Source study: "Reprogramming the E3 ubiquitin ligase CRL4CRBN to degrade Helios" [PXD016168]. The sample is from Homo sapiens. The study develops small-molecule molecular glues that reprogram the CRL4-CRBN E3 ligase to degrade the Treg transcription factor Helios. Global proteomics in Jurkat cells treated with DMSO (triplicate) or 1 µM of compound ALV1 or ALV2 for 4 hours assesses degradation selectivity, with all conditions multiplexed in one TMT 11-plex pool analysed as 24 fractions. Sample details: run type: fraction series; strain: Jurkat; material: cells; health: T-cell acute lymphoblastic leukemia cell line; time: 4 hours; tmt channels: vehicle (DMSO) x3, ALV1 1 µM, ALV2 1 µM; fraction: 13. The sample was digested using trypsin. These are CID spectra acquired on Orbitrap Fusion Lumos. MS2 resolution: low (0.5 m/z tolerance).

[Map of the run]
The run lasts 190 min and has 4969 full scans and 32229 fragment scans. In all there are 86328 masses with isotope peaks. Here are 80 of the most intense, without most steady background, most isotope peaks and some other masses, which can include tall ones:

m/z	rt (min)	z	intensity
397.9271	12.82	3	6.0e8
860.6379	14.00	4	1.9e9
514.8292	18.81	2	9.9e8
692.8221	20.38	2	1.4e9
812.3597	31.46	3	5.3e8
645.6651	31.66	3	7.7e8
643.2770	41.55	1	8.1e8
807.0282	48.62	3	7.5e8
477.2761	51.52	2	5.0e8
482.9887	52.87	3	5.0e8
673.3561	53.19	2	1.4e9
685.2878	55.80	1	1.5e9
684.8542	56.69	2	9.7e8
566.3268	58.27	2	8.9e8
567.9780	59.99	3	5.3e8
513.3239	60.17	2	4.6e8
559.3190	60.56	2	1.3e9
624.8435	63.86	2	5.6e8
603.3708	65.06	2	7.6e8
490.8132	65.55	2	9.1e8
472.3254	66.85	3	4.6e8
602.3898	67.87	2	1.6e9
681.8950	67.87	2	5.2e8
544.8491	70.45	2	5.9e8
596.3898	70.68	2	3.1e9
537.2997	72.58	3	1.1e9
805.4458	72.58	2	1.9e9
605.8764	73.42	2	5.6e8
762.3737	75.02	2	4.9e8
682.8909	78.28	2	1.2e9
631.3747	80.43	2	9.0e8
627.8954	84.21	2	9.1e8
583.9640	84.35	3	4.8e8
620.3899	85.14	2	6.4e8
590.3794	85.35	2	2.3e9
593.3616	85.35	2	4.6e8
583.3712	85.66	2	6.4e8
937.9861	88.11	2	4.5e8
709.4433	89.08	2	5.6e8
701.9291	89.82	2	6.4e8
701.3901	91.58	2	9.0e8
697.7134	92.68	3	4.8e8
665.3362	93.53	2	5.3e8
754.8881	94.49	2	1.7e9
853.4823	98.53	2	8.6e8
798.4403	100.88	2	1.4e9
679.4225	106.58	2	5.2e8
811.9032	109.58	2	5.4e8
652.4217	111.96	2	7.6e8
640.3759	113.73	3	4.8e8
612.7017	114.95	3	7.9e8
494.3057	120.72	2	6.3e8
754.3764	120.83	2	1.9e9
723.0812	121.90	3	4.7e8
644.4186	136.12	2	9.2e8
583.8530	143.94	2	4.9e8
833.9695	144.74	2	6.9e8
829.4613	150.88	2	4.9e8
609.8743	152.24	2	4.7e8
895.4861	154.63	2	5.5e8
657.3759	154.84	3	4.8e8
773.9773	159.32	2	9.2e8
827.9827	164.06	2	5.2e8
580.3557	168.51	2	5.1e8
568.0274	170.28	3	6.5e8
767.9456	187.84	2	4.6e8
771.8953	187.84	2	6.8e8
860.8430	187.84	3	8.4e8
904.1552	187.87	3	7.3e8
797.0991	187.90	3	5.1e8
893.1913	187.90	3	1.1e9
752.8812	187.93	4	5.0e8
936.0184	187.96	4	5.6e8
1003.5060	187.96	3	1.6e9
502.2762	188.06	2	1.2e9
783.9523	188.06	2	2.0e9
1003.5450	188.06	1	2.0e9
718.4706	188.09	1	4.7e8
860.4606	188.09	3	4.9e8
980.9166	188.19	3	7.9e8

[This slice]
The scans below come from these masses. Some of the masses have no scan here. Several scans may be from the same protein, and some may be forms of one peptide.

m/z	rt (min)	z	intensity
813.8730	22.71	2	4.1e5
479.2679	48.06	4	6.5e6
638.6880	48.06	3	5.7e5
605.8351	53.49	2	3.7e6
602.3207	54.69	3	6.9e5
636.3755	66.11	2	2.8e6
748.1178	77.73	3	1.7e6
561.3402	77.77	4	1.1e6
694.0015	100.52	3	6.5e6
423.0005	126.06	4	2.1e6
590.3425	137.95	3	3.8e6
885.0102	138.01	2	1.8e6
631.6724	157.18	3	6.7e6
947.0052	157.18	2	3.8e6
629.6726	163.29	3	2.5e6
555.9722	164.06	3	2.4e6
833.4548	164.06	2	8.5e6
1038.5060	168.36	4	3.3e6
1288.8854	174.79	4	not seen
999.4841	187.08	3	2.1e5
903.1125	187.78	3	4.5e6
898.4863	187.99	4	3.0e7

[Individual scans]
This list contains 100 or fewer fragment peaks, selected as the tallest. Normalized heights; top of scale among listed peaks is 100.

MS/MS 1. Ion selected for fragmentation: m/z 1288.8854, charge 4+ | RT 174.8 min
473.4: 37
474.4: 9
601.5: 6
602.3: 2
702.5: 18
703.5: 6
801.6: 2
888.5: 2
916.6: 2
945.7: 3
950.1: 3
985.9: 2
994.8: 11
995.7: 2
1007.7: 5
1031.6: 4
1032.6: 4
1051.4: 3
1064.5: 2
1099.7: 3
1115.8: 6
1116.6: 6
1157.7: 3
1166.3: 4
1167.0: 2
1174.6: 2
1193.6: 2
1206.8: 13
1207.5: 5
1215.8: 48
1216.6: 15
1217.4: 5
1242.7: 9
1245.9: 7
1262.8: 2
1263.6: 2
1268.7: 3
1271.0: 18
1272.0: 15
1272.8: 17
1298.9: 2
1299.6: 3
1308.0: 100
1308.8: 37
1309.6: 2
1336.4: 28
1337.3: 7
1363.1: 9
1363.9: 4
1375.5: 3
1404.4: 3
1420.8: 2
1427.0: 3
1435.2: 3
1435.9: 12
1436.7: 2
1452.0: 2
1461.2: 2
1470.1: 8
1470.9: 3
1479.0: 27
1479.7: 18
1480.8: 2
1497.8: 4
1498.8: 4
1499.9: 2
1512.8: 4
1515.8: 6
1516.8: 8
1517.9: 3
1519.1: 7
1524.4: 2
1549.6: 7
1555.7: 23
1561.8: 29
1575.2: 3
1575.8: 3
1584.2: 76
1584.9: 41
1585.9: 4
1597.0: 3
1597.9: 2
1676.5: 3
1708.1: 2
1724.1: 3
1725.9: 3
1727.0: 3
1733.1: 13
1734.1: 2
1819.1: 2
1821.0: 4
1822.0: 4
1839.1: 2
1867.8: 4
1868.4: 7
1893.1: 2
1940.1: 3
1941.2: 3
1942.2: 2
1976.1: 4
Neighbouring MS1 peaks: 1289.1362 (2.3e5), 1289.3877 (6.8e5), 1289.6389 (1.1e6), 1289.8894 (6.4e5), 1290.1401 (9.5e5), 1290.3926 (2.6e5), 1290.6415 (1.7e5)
Fragment ions: none made
Candidates, best first: unassigned

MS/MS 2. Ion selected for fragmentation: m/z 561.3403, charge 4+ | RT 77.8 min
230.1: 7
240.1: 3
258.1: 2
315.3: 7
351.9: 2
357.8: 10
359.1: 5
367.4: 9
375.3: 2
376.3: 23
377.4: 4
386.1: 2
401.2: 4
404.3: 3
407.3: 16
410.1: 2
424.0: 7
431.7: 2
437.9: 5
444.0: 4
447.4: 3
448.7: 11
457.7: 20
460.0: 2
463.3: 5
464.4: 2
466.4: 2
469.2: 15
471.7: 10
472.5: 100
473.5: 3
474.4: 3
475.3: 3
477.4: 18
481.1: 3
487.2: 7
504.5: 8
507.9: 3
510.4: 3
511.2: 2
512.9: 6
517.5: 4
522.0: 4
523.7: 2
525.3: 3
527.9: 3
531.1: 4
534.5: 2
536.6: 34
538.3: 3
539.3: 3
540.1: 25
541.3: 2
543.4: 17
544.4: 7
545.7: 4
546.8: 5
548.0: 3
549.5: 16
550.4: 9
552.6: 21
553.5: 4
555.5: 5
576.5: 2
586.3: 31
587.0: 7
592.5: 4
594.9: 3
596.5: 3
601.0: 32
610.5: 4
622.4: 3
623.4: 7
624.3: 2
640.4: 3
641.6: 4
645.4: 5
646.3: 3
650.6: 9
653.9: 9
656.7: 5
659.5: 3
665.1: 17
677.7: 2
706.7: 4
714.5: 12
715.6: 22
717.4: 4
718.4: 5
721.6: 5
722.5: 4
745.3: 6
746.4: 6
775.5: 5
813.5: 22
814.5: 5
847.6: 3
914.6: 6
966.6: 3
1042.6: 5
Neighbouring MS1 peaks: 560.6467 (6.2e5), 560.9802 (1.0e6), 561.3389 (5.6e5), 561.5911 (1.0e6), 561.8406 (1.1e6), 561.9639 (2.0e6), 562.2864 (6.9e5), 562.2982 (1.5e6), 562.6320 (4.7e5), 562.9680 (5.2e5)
Fragment ions:
b4²⁺ 472.5
b5²⁺ or y7²⁺ 536.6
y3 or y8²⁺ 586.3
y1 376.3
y6-H2O²⁺ 477.4
y4 714.5
y4²⁺ 357.8
y9²⁺ 650.6
y1 M+1 377.4
Candidates, best first:
* (+229.16)-K(+229.16)LNEQVTQEQPLK(+229.16), 90%
From: Protein RRP5 homolog (PDCD11, Q14690)

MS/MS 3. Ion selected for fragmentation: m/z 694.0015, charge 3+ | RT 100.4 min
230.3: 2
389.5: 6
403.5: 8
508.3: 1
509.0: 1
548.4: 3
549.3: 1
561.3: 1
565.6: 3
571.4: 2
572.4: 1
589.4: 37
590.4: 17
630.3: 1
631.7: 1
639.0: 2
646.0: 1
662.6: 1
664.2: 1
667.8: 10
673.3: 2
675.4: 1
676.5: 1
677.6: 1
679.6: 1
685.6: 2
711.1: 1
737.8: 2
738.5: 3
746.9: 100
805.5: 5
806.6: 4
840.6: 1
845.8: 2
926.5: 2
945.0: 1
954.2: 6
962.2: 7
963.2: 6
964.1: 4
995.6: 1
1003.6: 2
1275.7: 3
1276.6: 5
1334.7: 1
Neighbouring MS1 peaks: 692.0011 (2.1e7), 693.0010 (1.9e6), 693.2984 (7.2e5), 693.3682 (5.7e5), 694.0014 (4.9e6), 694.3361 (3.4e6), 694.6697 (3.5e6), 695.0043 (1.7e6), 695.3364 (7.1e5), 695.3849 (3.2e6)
Fragment ions: none made
Candidates, best first: unknown

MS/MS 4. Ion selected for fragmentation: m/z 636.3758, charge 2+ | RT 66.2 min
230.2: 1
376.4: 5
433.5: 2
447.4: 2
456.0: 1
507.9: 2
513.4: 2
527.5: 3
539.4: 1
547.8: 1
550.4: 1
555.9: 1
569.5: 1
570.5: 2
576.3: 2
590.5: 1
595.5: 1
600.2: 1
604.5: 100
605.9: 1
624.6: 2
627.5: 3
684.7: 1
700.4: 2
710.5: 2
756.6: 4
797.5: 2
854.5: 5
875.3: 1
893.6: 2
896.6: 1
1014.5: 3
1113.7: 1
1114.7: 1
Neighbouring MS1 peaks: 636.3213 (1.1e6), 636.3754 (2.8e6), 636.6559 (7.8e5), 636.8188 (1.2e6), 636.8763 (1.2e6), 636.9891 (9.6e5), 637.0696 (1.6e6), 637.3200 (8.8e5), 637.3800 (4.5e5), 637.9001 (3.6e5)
Fragment ions:
y1 376.4
precursor-H2O²⁺ 627.5
y3-H2O 570.5
Candidates, best first:
* (+229.16)-SYGM(+15.99)LVK(+229.16), 90%
From: Protein RRP5 homolog (PDCD11, Q14690)

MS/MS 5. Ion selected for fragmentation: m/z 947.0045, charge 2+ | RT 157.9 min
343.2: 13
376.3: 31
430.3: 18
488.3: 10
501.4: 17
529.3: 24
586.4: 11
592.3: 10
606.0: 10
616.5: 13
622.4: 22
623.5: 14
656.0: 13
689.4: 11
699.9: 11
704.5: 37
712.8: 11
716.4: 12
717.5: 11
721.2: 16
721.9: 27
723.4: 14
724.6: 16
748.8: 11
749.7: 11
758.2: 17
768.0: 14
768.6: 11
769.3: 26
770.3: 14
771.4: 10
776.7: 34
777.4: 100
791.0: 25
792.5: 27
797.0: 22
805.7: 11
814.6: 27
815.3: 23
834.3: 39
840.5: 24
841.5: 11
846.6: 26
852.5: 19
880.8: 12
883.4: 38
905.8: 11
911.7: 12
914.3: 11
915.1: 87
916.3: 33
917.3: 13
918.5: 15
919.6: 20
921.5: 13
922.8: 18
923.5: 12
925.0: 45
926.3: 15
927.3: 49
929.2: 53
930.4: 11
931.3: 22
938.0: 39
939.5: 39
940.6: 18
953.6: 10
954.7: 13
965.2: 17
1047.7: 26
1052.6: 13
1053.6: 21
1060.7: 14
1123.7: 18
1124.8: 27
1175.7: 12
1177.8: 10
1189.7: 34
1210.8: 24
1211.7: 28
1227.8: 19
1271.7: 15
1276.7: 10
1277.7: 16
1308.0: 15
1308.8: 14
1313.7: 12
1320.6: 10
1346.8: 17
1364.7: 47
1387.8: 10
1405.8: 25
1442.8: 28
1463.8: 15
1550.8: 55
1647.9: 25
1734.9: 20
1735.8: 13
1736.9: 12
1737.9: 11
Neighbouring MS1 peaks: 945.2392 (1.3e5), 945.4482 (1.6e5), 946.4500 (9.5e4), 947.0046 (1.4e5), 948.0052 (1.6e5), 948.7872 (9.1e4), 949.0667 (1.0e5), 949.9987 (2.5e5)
Fragment ions:
y14 1550.8
y12 1364.7
precursor-H2O²⁺ 938.0
y6 704.5
b9 1189.7
y9 1047.7
b6 846.6
b13 1647.9
b11 1405.8
b3 529.3
b2 430.3
a3 501.4
y11 1277.7
y13 1463.8
b8 1060.7
b1 343.2
b4 616.5
b5 717.5
b10 1276.7
b11-H2O 1387.8
y4 488.3
Candidates, best first:
* (+229.16)-LSVSTETLESELEAR, 99%
From: Leucine-rich repeat-containing protein 58 (LRRC58, Q96CX6)

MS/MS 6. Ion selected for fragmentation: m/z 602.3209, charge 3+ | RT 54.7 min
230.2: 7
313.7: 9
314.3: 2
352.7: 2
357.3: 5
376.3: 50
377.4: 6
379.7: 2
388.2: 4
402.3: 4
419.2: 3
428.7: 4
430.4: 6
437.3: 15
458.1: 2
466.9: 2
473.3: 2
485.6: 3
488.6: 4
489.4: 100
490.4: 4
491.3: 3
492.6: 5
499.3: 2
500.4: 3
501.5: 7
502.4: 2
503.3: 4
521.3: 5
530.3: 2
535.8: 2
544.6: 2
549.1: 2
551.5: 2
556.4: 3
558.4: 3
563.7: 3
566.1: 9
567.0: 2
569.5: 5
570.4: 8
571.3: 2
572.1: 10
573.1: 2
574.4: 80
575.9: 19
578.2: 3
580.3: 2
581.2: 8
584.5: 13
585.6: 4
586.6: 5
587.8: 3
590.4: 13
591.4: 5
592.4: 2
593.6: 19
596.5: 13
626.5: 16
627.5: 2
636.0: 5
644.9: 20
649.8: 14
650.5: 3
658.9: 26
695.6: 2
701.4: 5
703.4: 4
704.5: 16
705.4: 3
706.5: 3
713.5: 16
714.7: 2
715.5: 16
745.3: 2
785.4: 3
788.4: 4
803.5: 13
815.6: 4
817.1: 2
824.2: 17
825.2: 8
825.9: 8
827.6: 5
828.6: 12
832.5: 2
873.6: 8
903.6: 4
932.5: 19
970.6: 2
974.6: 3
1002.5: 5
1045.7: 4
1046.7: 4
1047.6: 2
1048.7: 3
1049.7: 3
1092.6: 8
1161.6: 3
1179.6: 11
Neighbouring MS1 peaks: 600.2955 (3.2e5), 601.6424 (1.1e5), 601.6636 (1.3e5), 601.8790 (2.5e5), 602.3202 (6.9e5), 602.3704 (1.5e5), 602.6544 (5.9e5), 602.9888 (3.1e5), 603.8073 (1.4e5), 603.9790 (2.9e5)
Fragment ions:
y2 489.4
y1 376.3
b9²⁺ 658.9
b6 932.5
y4 713.5
b10²⁺ 715.5
b4 704.5
y3 626.5
y5²⁺ 437.3
b9-H2O²⁺ 649.8
b5 803.5
b3 590.4
precursor-H2O³⁺ 596.5
b8 1179.6
y3²⁺ 313.7
y5 873.6
b7 1092.6
y1 M+1 377.4
b2 430.4
y6 1002.5
b3 M+1 591.4
y2 M+1 490.4
b5-H2O 785.4
b8-H2O 1161.6
b4 M+1 705.4
y4 M+1 714.7
y3 M+1 627.5
Candidates, best first:
* (+229.16)-SLC(+57.02)NVEC(+57.02)SHLK(+229.16), 99%
From: Zinc finger protein 638 (ZNF638, Q14966)

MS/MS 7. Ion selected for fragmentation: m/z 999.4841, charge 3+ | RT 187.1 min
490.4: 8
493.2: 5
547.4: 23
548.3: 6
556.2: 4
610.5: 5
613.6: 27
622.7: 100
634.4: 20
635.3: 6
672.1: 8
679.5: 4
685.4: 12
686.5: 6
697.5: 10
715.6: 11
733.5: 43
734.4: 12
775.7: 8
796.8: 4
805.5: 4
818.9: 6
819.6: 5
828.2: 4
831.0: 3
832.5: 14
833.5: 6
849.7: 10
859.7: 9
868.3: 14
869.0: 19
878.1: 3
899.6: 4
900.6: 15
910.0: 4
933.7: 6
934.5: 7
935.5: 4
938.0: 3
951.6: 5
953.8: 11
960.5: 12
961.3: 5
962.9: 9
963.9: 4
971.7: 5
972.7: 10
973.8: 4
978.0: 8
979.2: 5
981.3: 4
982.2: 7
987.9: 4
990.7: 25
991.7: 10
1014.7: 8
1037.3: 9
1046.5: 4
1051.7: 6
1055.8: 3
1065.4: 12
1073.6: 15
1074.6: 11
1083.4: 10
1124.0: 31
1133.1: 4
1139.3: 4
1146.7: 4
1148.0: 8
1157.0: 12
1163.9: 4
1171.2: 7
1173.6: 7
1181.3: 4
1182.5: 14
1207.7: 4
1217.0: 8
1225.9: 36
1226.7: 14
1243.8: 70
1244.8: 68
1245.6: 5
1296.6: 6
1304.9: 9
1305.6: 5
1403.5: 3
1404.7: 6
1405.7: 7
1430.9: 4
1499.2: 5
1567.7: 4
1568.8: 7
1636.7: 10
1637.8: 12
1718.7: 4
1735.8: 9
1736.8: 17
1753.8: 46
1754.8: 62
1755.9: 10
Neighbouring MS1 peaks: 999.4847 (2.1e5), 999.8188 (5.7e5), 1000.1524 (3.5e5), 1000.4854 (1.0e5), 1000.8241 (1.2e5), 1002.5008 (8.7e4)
Fragment ions:
y13²⁺ 622.7
y13 1243.8
y13 M+1 1244.8
b15 1753.8
y7 733.5
b23²⁺ 1225.9
b21-H2O²⁺ 1124.0
y10 990.7
y5 547.4
y6 634.4
b15-NH3 1736.8
b9 1073.6
y8 or b7 832.5
b22²⁺ 1182.5
b6 685.4
y7 M+1 734.4
b8 960.5
b14-NH3 1637.8
y22²⁺ 1157.0
y15²⁺ or y7-H2O 715.6
b9 M+1 1074.6
y21²⁺ or b20²⁺ 1083.4
y10 M+1 991.7
y10-H2O 972.7
b15-H2O 1735.8
b25²⁺ 1304.9
y19²⁺ 962.9
y14²⁺ 672.1
y4 490.4
b6 M+1 686.5
y9 933.7
y6 M+1 635.3
y5 M+1 548.3
b12 1404.7
b14-H2O²⁺ 818.9
b8 M+1 961.3
b5 556.2
y12 1146.7
y10-H2O M+1 973.8
b13 1567.7
Candidates, best first:
* EEEPAEFQIDDTYSVPGVGTVVSGTTLR, 99%
From: GTP-binding protein 1 (GTPBP1, O00178)

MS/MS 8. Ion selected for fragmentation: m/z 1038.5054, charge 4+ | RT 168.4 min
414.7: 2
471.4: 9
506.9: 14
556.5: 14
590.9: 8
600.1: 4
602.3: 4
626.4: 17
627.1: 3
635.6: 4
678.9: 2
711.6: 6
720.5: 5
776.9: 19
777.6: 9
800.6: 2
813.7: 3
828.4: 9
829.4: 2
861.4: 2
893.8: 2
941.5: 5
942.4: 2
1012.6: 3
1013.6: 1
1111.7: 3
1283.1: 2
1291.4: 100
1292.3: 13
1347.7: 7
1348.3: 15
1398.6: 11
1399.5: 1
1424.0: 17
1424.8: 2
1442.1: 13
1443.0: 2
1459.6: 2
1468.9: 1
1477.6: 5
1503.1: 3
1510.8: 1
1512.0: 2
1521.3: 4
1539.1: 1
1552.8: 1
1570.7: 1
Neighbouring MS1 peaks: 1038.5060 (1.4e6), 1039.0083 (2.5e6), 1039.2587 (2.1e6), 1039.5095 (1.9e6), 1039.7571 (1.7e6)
Fragment ions:
y23²⁺ 1291.4
b7²⁺ 506.9
b8²⁺ 556.5
y26²⁺ 1442.1
y25²⁺ 1398.6
b5 828.4
b6²⁺ 471.4
y27²⁺ 1477.6
b6 941.5
b10²⁺ 635.6
b3 602.3
b7 1012.6
b8 1111.7
b5 M+1 829.4
b6 M+1 942.4
b7 M+1 1013.6
Candidates, best first:
* (+229.16)-EENPEIAVSASTIPEQIQSLSVHDSQGPPNANEDYR, 90%
From: STE20/SPS1-related proline-alanine-rich protein kinase (STK39, Q9UEW8)

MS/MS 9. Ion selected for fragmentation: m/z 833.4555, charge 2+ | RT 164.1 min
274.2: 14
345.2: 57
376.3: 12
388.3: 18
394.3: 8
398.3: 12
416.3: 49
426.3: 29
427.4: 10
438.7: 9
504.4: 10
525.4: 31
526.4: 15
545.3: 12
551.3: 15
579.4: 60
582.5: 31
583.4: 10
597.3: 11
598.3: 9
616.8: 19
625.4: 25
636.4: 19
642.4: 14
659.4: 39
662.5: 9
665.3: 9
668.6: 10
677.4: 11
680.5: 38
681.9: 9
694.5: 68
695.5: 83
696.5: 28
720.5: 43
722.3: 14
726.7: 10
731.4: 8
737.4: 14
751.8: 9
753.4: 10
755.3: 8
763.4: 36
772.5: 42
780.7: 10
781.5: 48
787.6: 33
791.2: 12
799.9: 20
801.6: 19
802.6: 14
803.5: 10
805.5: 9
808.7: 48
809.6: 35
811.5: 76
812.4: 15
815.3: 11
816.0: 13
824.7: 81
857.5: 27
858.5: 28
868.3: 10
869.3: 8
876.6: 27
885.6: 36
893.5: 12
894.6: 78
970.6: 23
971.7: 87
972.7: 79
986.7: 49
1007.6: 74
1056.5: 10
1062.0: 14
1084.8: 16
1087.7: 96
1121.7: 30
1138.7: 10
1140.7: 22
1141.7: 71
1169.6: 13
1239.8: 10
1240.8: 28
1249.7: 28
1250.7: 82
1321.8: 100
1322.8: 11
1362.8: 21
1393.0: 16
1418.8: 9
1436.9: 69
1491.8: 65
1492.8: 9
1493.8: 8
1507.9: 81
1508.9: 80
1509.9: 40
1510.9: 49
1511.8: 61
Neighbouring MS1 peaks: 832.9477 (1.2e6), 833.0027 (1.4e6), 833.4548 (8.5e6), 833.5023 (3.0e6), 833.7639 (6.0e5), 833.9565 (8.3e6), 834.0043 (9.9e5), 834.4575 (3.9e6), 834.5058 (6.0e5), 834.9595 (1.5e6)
Fragment ions:
y11 1321.8
y9 1087.7
y10 1250.7
precursor-H2O²⁺ 824.7
b6 894.6
b7 1007.6
b11 1491.8
b3 579.4
b1 345.2
y8 986.7
b2 416.3
b5 781.5
y6 772.5
y5 659.4
b4 680.5
y7 885.6
b5-H2O 763.4
b8 1121.7
b9 1249.7
b6-H2O 876.6
b10 1362.8
a2 388.3
a3 551.3
y5-NH3 642.4
y4 545.3
b2-H2O 398.3
y11 M+1 1322.8
a5 753.4
b11 M+1 1492.8
Candidates, best first:
* (+229.16)-DAYTTLLNQLER, 99%
From: Probable ATP-dependent RNA helicase DDX60 (DDX60, Q8IY21)

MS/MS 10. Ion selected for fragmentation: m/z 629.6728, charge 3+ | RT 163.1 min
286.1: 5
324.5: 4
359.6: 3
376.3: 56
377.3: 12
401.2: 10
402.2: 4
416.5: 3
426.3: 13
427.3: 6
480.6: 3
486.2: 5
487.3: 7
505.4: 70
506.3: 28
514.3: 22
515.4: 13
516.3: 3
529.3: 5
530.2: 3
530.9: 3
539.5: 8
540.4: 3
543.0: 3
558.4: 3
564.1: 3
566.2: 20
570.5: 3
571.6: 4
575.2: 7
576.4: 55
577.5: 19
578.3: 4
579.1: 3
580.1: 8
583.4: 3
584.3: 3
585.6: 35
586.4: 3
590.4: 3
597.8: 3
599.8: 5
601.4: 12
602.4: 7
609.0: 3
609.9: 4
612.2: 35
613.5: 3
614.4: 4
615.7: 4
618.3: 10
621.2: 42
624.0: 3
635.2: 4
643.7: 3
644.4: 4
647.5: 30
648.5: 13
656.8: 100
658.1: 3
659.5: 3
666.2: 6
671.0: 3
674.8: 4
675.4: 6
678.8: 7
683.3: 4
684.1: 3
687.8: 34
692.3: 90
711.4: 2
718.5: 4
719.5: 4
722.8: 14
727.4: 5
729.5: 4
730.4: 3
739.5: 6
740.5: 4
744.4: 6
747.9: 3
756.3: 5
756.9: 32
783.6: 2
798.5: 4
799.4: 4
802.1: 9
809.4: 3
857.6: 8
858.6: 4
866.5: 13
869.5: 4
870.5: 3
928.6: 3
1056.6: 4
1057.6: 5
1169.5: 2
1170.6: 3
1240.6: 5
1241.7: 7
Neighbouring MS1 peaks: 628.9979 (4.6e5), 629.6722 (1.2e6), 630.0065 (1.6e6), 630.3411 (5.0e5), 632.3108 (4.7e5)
Fragment ions: none made
Candidates, best first: no reliable match

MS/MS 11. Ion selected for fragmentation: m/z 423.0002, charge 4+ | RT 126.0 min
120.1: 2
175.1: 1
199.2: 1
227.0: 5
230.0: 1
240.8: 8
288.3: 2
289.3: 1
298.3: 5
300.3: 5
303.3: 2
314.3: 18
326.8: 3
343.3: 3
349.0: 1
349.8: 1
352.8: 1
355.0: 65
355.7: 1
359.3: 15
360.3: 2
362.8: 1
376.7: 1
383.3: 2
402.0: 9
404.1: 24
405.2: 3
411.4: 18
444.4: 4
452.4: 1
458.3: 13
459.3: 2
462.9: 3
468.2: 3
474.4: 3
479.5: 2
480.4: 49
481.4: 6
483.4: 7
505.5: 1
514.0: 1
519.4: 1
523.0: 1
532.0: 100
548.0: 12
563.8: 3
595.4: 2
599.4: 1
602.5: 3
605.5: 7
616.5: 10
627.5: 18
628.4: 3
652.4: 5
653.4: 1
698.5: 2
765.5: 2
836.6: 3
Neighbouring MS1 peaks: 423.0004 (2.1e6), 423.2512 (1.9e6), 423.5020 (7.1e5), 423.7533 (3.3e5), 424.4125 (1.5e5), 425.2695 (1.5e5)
Fragment ions:
y10²⁺ 532.0
y10³⁺ 355.0
b2 480.4
y11³⁺ 404.1
b3²⁺ 314.3
b9³⁺ 411.4
b3 627.5
y3 359.3
y4 458.3
b8²⁺ 548.0
b9²⁺ 616.5
b2²⁺ 240.8
y9²⁺ 483.4
y11²⁺ 605.5
b2 M+1 481.4
y6 652.4
y5²⁺ 298.3
b3 M+1 628.4
b1 343.3
y9-H2O²⁺ 474.4
y8 836.6
b6²⁺ 462.9
y6²⁺ 326.8
F immonium 120.1
y7²⁺ 383.3
y4 M+1 459.3
y7 765.5
y3 M+1 360.3
y6 M+1 653.4
Candidates, best first:
* (+229.16)-IHFPEALGHVALR, 99%
From: Membrane-associated phosphatidylinositol transfer protein 1 (PITPNM1, O00562)

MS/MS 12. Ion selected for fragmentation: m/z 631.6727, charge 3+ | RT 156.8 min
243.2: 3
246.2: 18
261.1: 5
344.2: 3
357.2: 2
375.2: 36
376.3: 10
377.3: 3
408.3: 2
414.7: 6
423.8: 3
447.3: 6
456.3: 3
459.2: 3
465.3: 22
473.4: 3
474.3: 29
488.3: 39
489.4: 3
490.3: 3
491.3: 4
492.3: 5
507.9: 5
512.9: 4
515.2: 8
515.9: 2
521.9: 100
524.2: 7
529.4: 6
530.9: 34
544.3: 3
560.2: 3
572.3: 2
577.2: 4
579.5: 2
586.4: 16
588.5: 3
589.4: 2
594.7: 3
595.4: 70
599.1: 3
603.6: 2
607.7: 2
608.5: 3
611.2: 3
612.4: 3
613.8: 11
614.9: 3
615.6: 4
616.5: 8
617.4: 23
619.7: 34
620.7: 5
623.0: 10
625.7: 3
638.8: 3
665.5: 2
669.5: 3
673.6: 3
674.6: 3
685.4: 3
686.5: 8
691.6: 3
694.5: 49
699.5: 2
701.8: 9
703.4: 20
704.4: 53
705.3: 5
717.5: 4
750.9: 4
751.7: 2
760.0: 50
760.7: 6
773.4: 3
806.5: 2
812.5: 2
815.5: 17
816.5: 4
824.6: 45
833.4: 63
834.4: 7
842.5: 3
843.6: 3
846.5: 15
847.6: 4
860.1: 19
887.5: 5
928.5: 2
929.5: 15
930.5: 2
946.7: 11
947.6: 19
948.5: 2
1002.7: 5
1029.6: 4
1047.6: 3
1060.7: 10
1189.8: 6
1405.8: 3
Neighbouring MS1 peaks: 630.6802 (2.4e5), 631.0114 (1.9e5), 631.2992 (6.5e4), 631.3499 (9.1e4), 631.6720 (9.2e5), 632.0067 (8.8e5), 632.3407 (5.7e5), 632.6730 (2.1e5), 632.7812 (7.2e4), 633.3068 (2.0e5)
Same neutral mass as scan 5, in a different charge state. The peaks in common include that scan's b5, b6, b8, b9, b11, y4, y6 and y9.
Fragment ions:
b8-H2O²⁺ 521.9
b9²⁺ 595.4
y7 833.4
y6 704.4
b12²⁺ 760.0
b11-H2O²⁺ 694.5
b13²⁺ 824.6
y4 488.3
y3 375.2
b8²⁺ 530.9
y5 617.4
b11²⁺ 703.4
b14²⁺ 860.1
b7 947.6
y2 246.2
b13-H2O²⁺ or y7-H2O 815.5
b9-H2O²⁺ 586.4
b6 846.5
b7-H2O or y8-NH3 929.5
y8 946.7
b8 1060.7
y3 M+1 376.3
b4 616.5
y7 M+1 834.4
b3 529.4
b9 1189.8
y6 M+1 705.3
b5 717.5
b6 M+1 847.6
y4 M+1 489.4
b11 1405.8
y9 1047.6
b5-H2O 699.5
b7 M+1 948.5
y3-H2O 357.2
Candidates, best first:
* (+229.16)-LSVSTETLESELEAR, 99%
From: Leucine-rich repeat-containing protein 58 (LRRC58, Q96CX6)

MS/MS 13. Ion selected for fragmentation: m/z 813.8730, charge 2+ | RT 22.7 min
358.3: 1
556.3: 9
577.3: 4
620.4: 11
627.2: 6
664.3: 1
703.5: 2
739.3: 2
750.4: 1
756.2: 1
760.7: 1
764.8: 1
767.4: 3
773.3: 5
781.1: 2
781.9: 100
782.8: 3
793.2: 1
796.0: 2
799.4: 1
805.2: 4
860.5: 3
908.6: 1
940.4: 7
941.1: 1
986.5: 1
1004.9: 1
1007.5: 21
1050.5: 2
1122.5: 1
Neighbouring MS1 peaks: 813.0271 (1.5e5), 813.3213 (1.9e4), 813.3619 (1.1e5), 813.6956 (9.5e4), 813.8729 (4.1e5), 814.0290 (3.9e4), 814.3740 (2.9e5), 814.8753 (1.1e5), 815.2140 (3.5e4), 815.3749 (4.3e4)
Fragment ions:
y9 1007.5
b3 620.4
y5 577.3
b4 767.4
y8 860.5
b7 1050.5
b4-NH3 750.4
Candidates, best first:
* (+229.16)-QM(+15.99)DFPGESSNNR, 90%
From: Zinc finger protein 638 (ZNF638, Q14966)

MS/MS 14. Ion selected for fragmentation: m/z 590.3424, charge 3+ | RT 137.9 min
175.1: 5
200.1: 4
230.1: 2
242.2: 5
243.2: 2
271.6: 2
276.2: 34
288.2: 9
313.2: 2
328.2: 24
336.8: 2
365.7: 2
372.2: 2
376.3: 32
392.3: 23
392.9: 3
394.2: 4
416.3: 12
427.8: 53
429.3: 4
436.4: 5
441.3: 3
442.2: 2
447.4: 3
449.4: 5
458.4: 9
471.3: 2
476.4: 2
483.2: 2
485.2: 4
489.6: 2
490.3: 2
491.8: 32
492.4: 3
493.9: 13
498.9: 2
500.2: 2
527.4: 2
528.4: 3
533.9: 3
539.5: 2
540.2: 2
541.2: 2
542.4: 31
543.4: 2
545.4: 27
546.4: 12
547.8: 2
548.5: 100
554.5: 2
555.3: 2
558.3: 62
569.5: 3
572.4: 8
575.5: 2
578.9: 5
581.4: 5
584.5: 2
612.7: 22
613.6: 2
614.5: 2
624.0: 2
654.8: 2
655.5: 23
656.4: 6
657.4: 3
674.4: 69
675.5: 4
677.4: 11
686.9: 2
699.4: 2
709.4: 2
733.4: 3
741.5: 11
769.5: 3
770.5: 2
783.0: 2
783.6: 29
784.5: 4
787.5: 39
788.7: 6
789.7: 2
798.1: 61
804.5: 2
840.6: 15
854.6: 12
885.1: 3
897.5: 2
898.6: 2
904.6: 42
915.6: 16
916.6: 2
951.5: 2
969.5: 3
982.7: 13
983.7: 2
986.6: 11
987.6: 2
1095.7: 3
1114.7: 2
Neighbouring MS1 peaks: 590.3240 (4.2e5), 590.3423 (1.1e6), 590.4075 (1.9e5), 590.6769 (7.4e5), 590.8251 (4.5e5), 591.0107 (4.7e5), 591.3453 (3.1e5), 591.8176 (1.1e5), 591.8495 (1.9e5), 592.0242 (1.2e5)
Fragment ions:
b8²⁺ 548.5
y5 674.4
b12²⁺ 798.1
b6²⁺ 427.8
y6 787.5
b7²⁺ 491.8
b3 542.4
b5 783.6
y4 545.4
b4 655.5
y7 915.6
b7 982.7
y8²⁺ 493.9
y4 M+1 546.4
y3 416.3
b6 854.6
b10²⁺ 677.4
b11²⁺ 741.5
y8 986.6
y7²⁺ 458.4
y2 288.2
y6 M+1 788.7
y1 175.1
y5 M+1 675.5
y6²⁺ 394.2
b2 429.3
b5 M+1 784.5
y6-H2O 769.5
b8 1095.7
y4-NH3 528.4
b3 M+1 543.4
b7 M+1 983.7
y8 M+1 987.6
y7 M+1 916.6
y9 1114.7
Candidates, best first:
* (+229.16)-QALLQAQLEEQLR, 99%
From: Rootletin (CROCC, Q5TZA2)

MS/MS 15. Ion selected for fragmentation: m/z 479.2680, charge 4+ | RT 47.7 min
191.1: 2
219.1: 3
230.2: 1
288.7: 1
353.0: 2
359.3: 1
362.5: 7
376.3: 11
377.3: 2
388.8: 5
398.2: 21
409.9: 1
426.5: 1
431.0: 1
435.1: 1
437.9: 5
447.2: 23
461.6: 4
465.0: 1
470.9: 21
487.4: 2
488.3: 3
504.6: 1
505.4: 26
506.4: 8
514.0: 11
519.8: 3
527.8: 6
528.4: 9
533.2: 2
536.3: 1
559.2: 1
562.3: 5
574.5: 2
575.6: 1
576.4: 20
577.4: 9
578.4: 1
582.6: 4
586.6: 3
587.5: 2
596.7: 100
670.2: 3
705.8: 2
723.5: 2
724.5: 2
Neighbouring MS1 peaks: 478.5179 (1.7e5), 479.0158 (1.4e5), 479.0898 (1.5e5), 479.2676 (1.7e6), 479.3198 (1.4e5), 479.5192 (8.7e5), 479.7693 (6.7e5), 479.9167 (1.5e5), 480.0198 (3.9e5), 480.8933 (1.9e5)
Fragment ions:
b8²⁺ 596.7
y2 505.4
b8³⁺ 398.2
y3 576.4
y1 376.3
y3 M+1 577.4
y2 M+1 506.4
y4²⁺ 362.5
y1 M+1 377.3
y4 723.5
Candidates, best first:
* (+229.16)-EEAERPLHFAEK(+229.16), 99%
From: Arf-GAP with Rho-GAP domain, ANK repeat and PH domain-containing protein 1 (ARAP1, Q96P48)

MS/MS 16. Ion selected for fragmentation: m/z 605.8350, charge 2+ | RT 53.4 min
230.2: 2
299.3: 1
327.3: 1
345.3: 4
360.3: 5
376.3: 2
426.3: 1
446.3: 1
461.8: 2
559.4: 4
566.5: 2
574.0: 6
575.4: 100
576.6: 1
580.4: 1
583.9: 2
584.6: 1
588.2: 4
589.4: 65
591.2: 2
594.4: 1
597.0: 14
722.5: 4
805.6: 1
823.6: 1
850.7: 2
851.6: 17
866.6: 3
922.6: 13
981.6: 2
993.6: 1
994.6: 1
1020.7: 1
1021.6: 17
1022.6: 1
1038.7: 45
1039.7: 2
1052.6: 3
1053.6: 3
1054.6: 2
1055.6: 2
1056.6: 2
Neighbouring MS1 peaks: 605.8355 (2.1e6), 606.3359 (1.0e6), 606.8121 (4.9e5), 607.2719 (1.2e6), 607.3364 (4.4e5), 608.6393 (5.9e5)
Fragment ions:
precursor-H2O²⁺ 597.0
b6 922.6
b3 559.4
b4 722.5
Candidates, best first:
* (+229.16)-ESIYLSNR, 90%
From: EF-hand domain-containing family member B (EFHB, Q8N7U6)

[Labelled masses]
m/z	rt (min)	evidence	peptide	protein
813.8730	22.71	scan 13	(+229.16)-QM(+15.99)DFPGESSNNR	ZNF638
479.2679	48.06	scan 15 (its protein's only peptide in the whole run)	(+229.16)-EEAERPLHFAEK(+229.16)	ARAP1 (rests on one peptide)
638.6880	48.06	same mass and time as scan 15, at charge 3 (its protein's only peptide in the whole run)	(+229.16)-EEAERPLHFAEK(+229.16)	ARAP1 (rests on one peptide)
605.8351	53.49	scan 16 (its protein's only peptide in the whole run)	(+229.16)-ESIYLSNR	EFHB (rests on one peptide)
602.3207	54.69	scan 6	(+229.16)-SLC(+57.02)NVEC(+57.02)SHLK(+229.16)	ZNF638
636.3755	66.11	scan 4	(+229.16)-SYGM(+15.99)LVK(+229.16)	PDCD11
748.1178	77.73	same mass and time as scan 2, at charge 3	(+229.16)-K(+229.16)LNEQVTQEQPLK(+229.16)	PDCD11
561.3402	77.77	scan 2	(+229.16)-K(+229.16)LNEQVTQEQPLK(+229.16)	PDCD11
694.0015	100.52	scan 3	no label	-
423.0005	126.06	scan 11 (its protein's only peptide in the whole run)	(+229.16)-IHFPEALGHVALR	PITPNM1 (rests on one peptide)
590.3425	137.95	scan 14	(+229.16)-QALLQAQLEEQLR	CROCC
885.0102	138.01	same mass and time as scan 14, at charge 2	(+229.16)-QALLQAQLEEQLR	CROCC
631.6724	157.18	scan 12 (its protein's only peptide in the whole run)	(+229.16)-LSVSTETLESELEAR	LRRC58 (rests on one peptide)
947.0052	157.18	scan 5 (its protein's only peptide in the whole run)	(+229.16)-LSVSTETLESELEAR	LRRC58 (rests on one peptide)
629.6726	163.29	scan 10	no label	-
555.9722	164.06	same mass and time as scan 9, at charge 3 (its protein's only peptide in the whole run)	(+229.16)-DAYTTLLNQLER	DDX60 (rests on one peptide)
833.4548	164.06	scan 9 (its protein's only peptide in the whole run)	(+229.16)-DAYTTLLNQLER	DDX60 (rests on one peptide)
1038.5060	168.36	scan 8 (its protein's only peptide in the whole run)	(+229.16)-EENPEIAVSASTIPEQIQSLSVHDSQGPPNANEDYR	STK39 (rests on one peptide)
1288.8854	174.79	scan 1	no label	-
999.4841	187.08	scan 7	EEEPAEFQIDDTYSVPGVGTVVSGTTLR	GTPBP1
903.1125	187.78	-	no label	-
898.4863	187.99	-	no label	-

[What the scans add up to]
- Scans 2 and 4: 2 peptides of Protein RRP5 homolog (PDCD11, Q14690). These scans cover residues 122-134 and 465-471 of its 1871 residues.
- Scans 6 and 13: 2 peptides of Zinc finger protein 638 (ZNF638, Q14966). These scans cover residues 271-282 and 429-439 of its 1978 residues.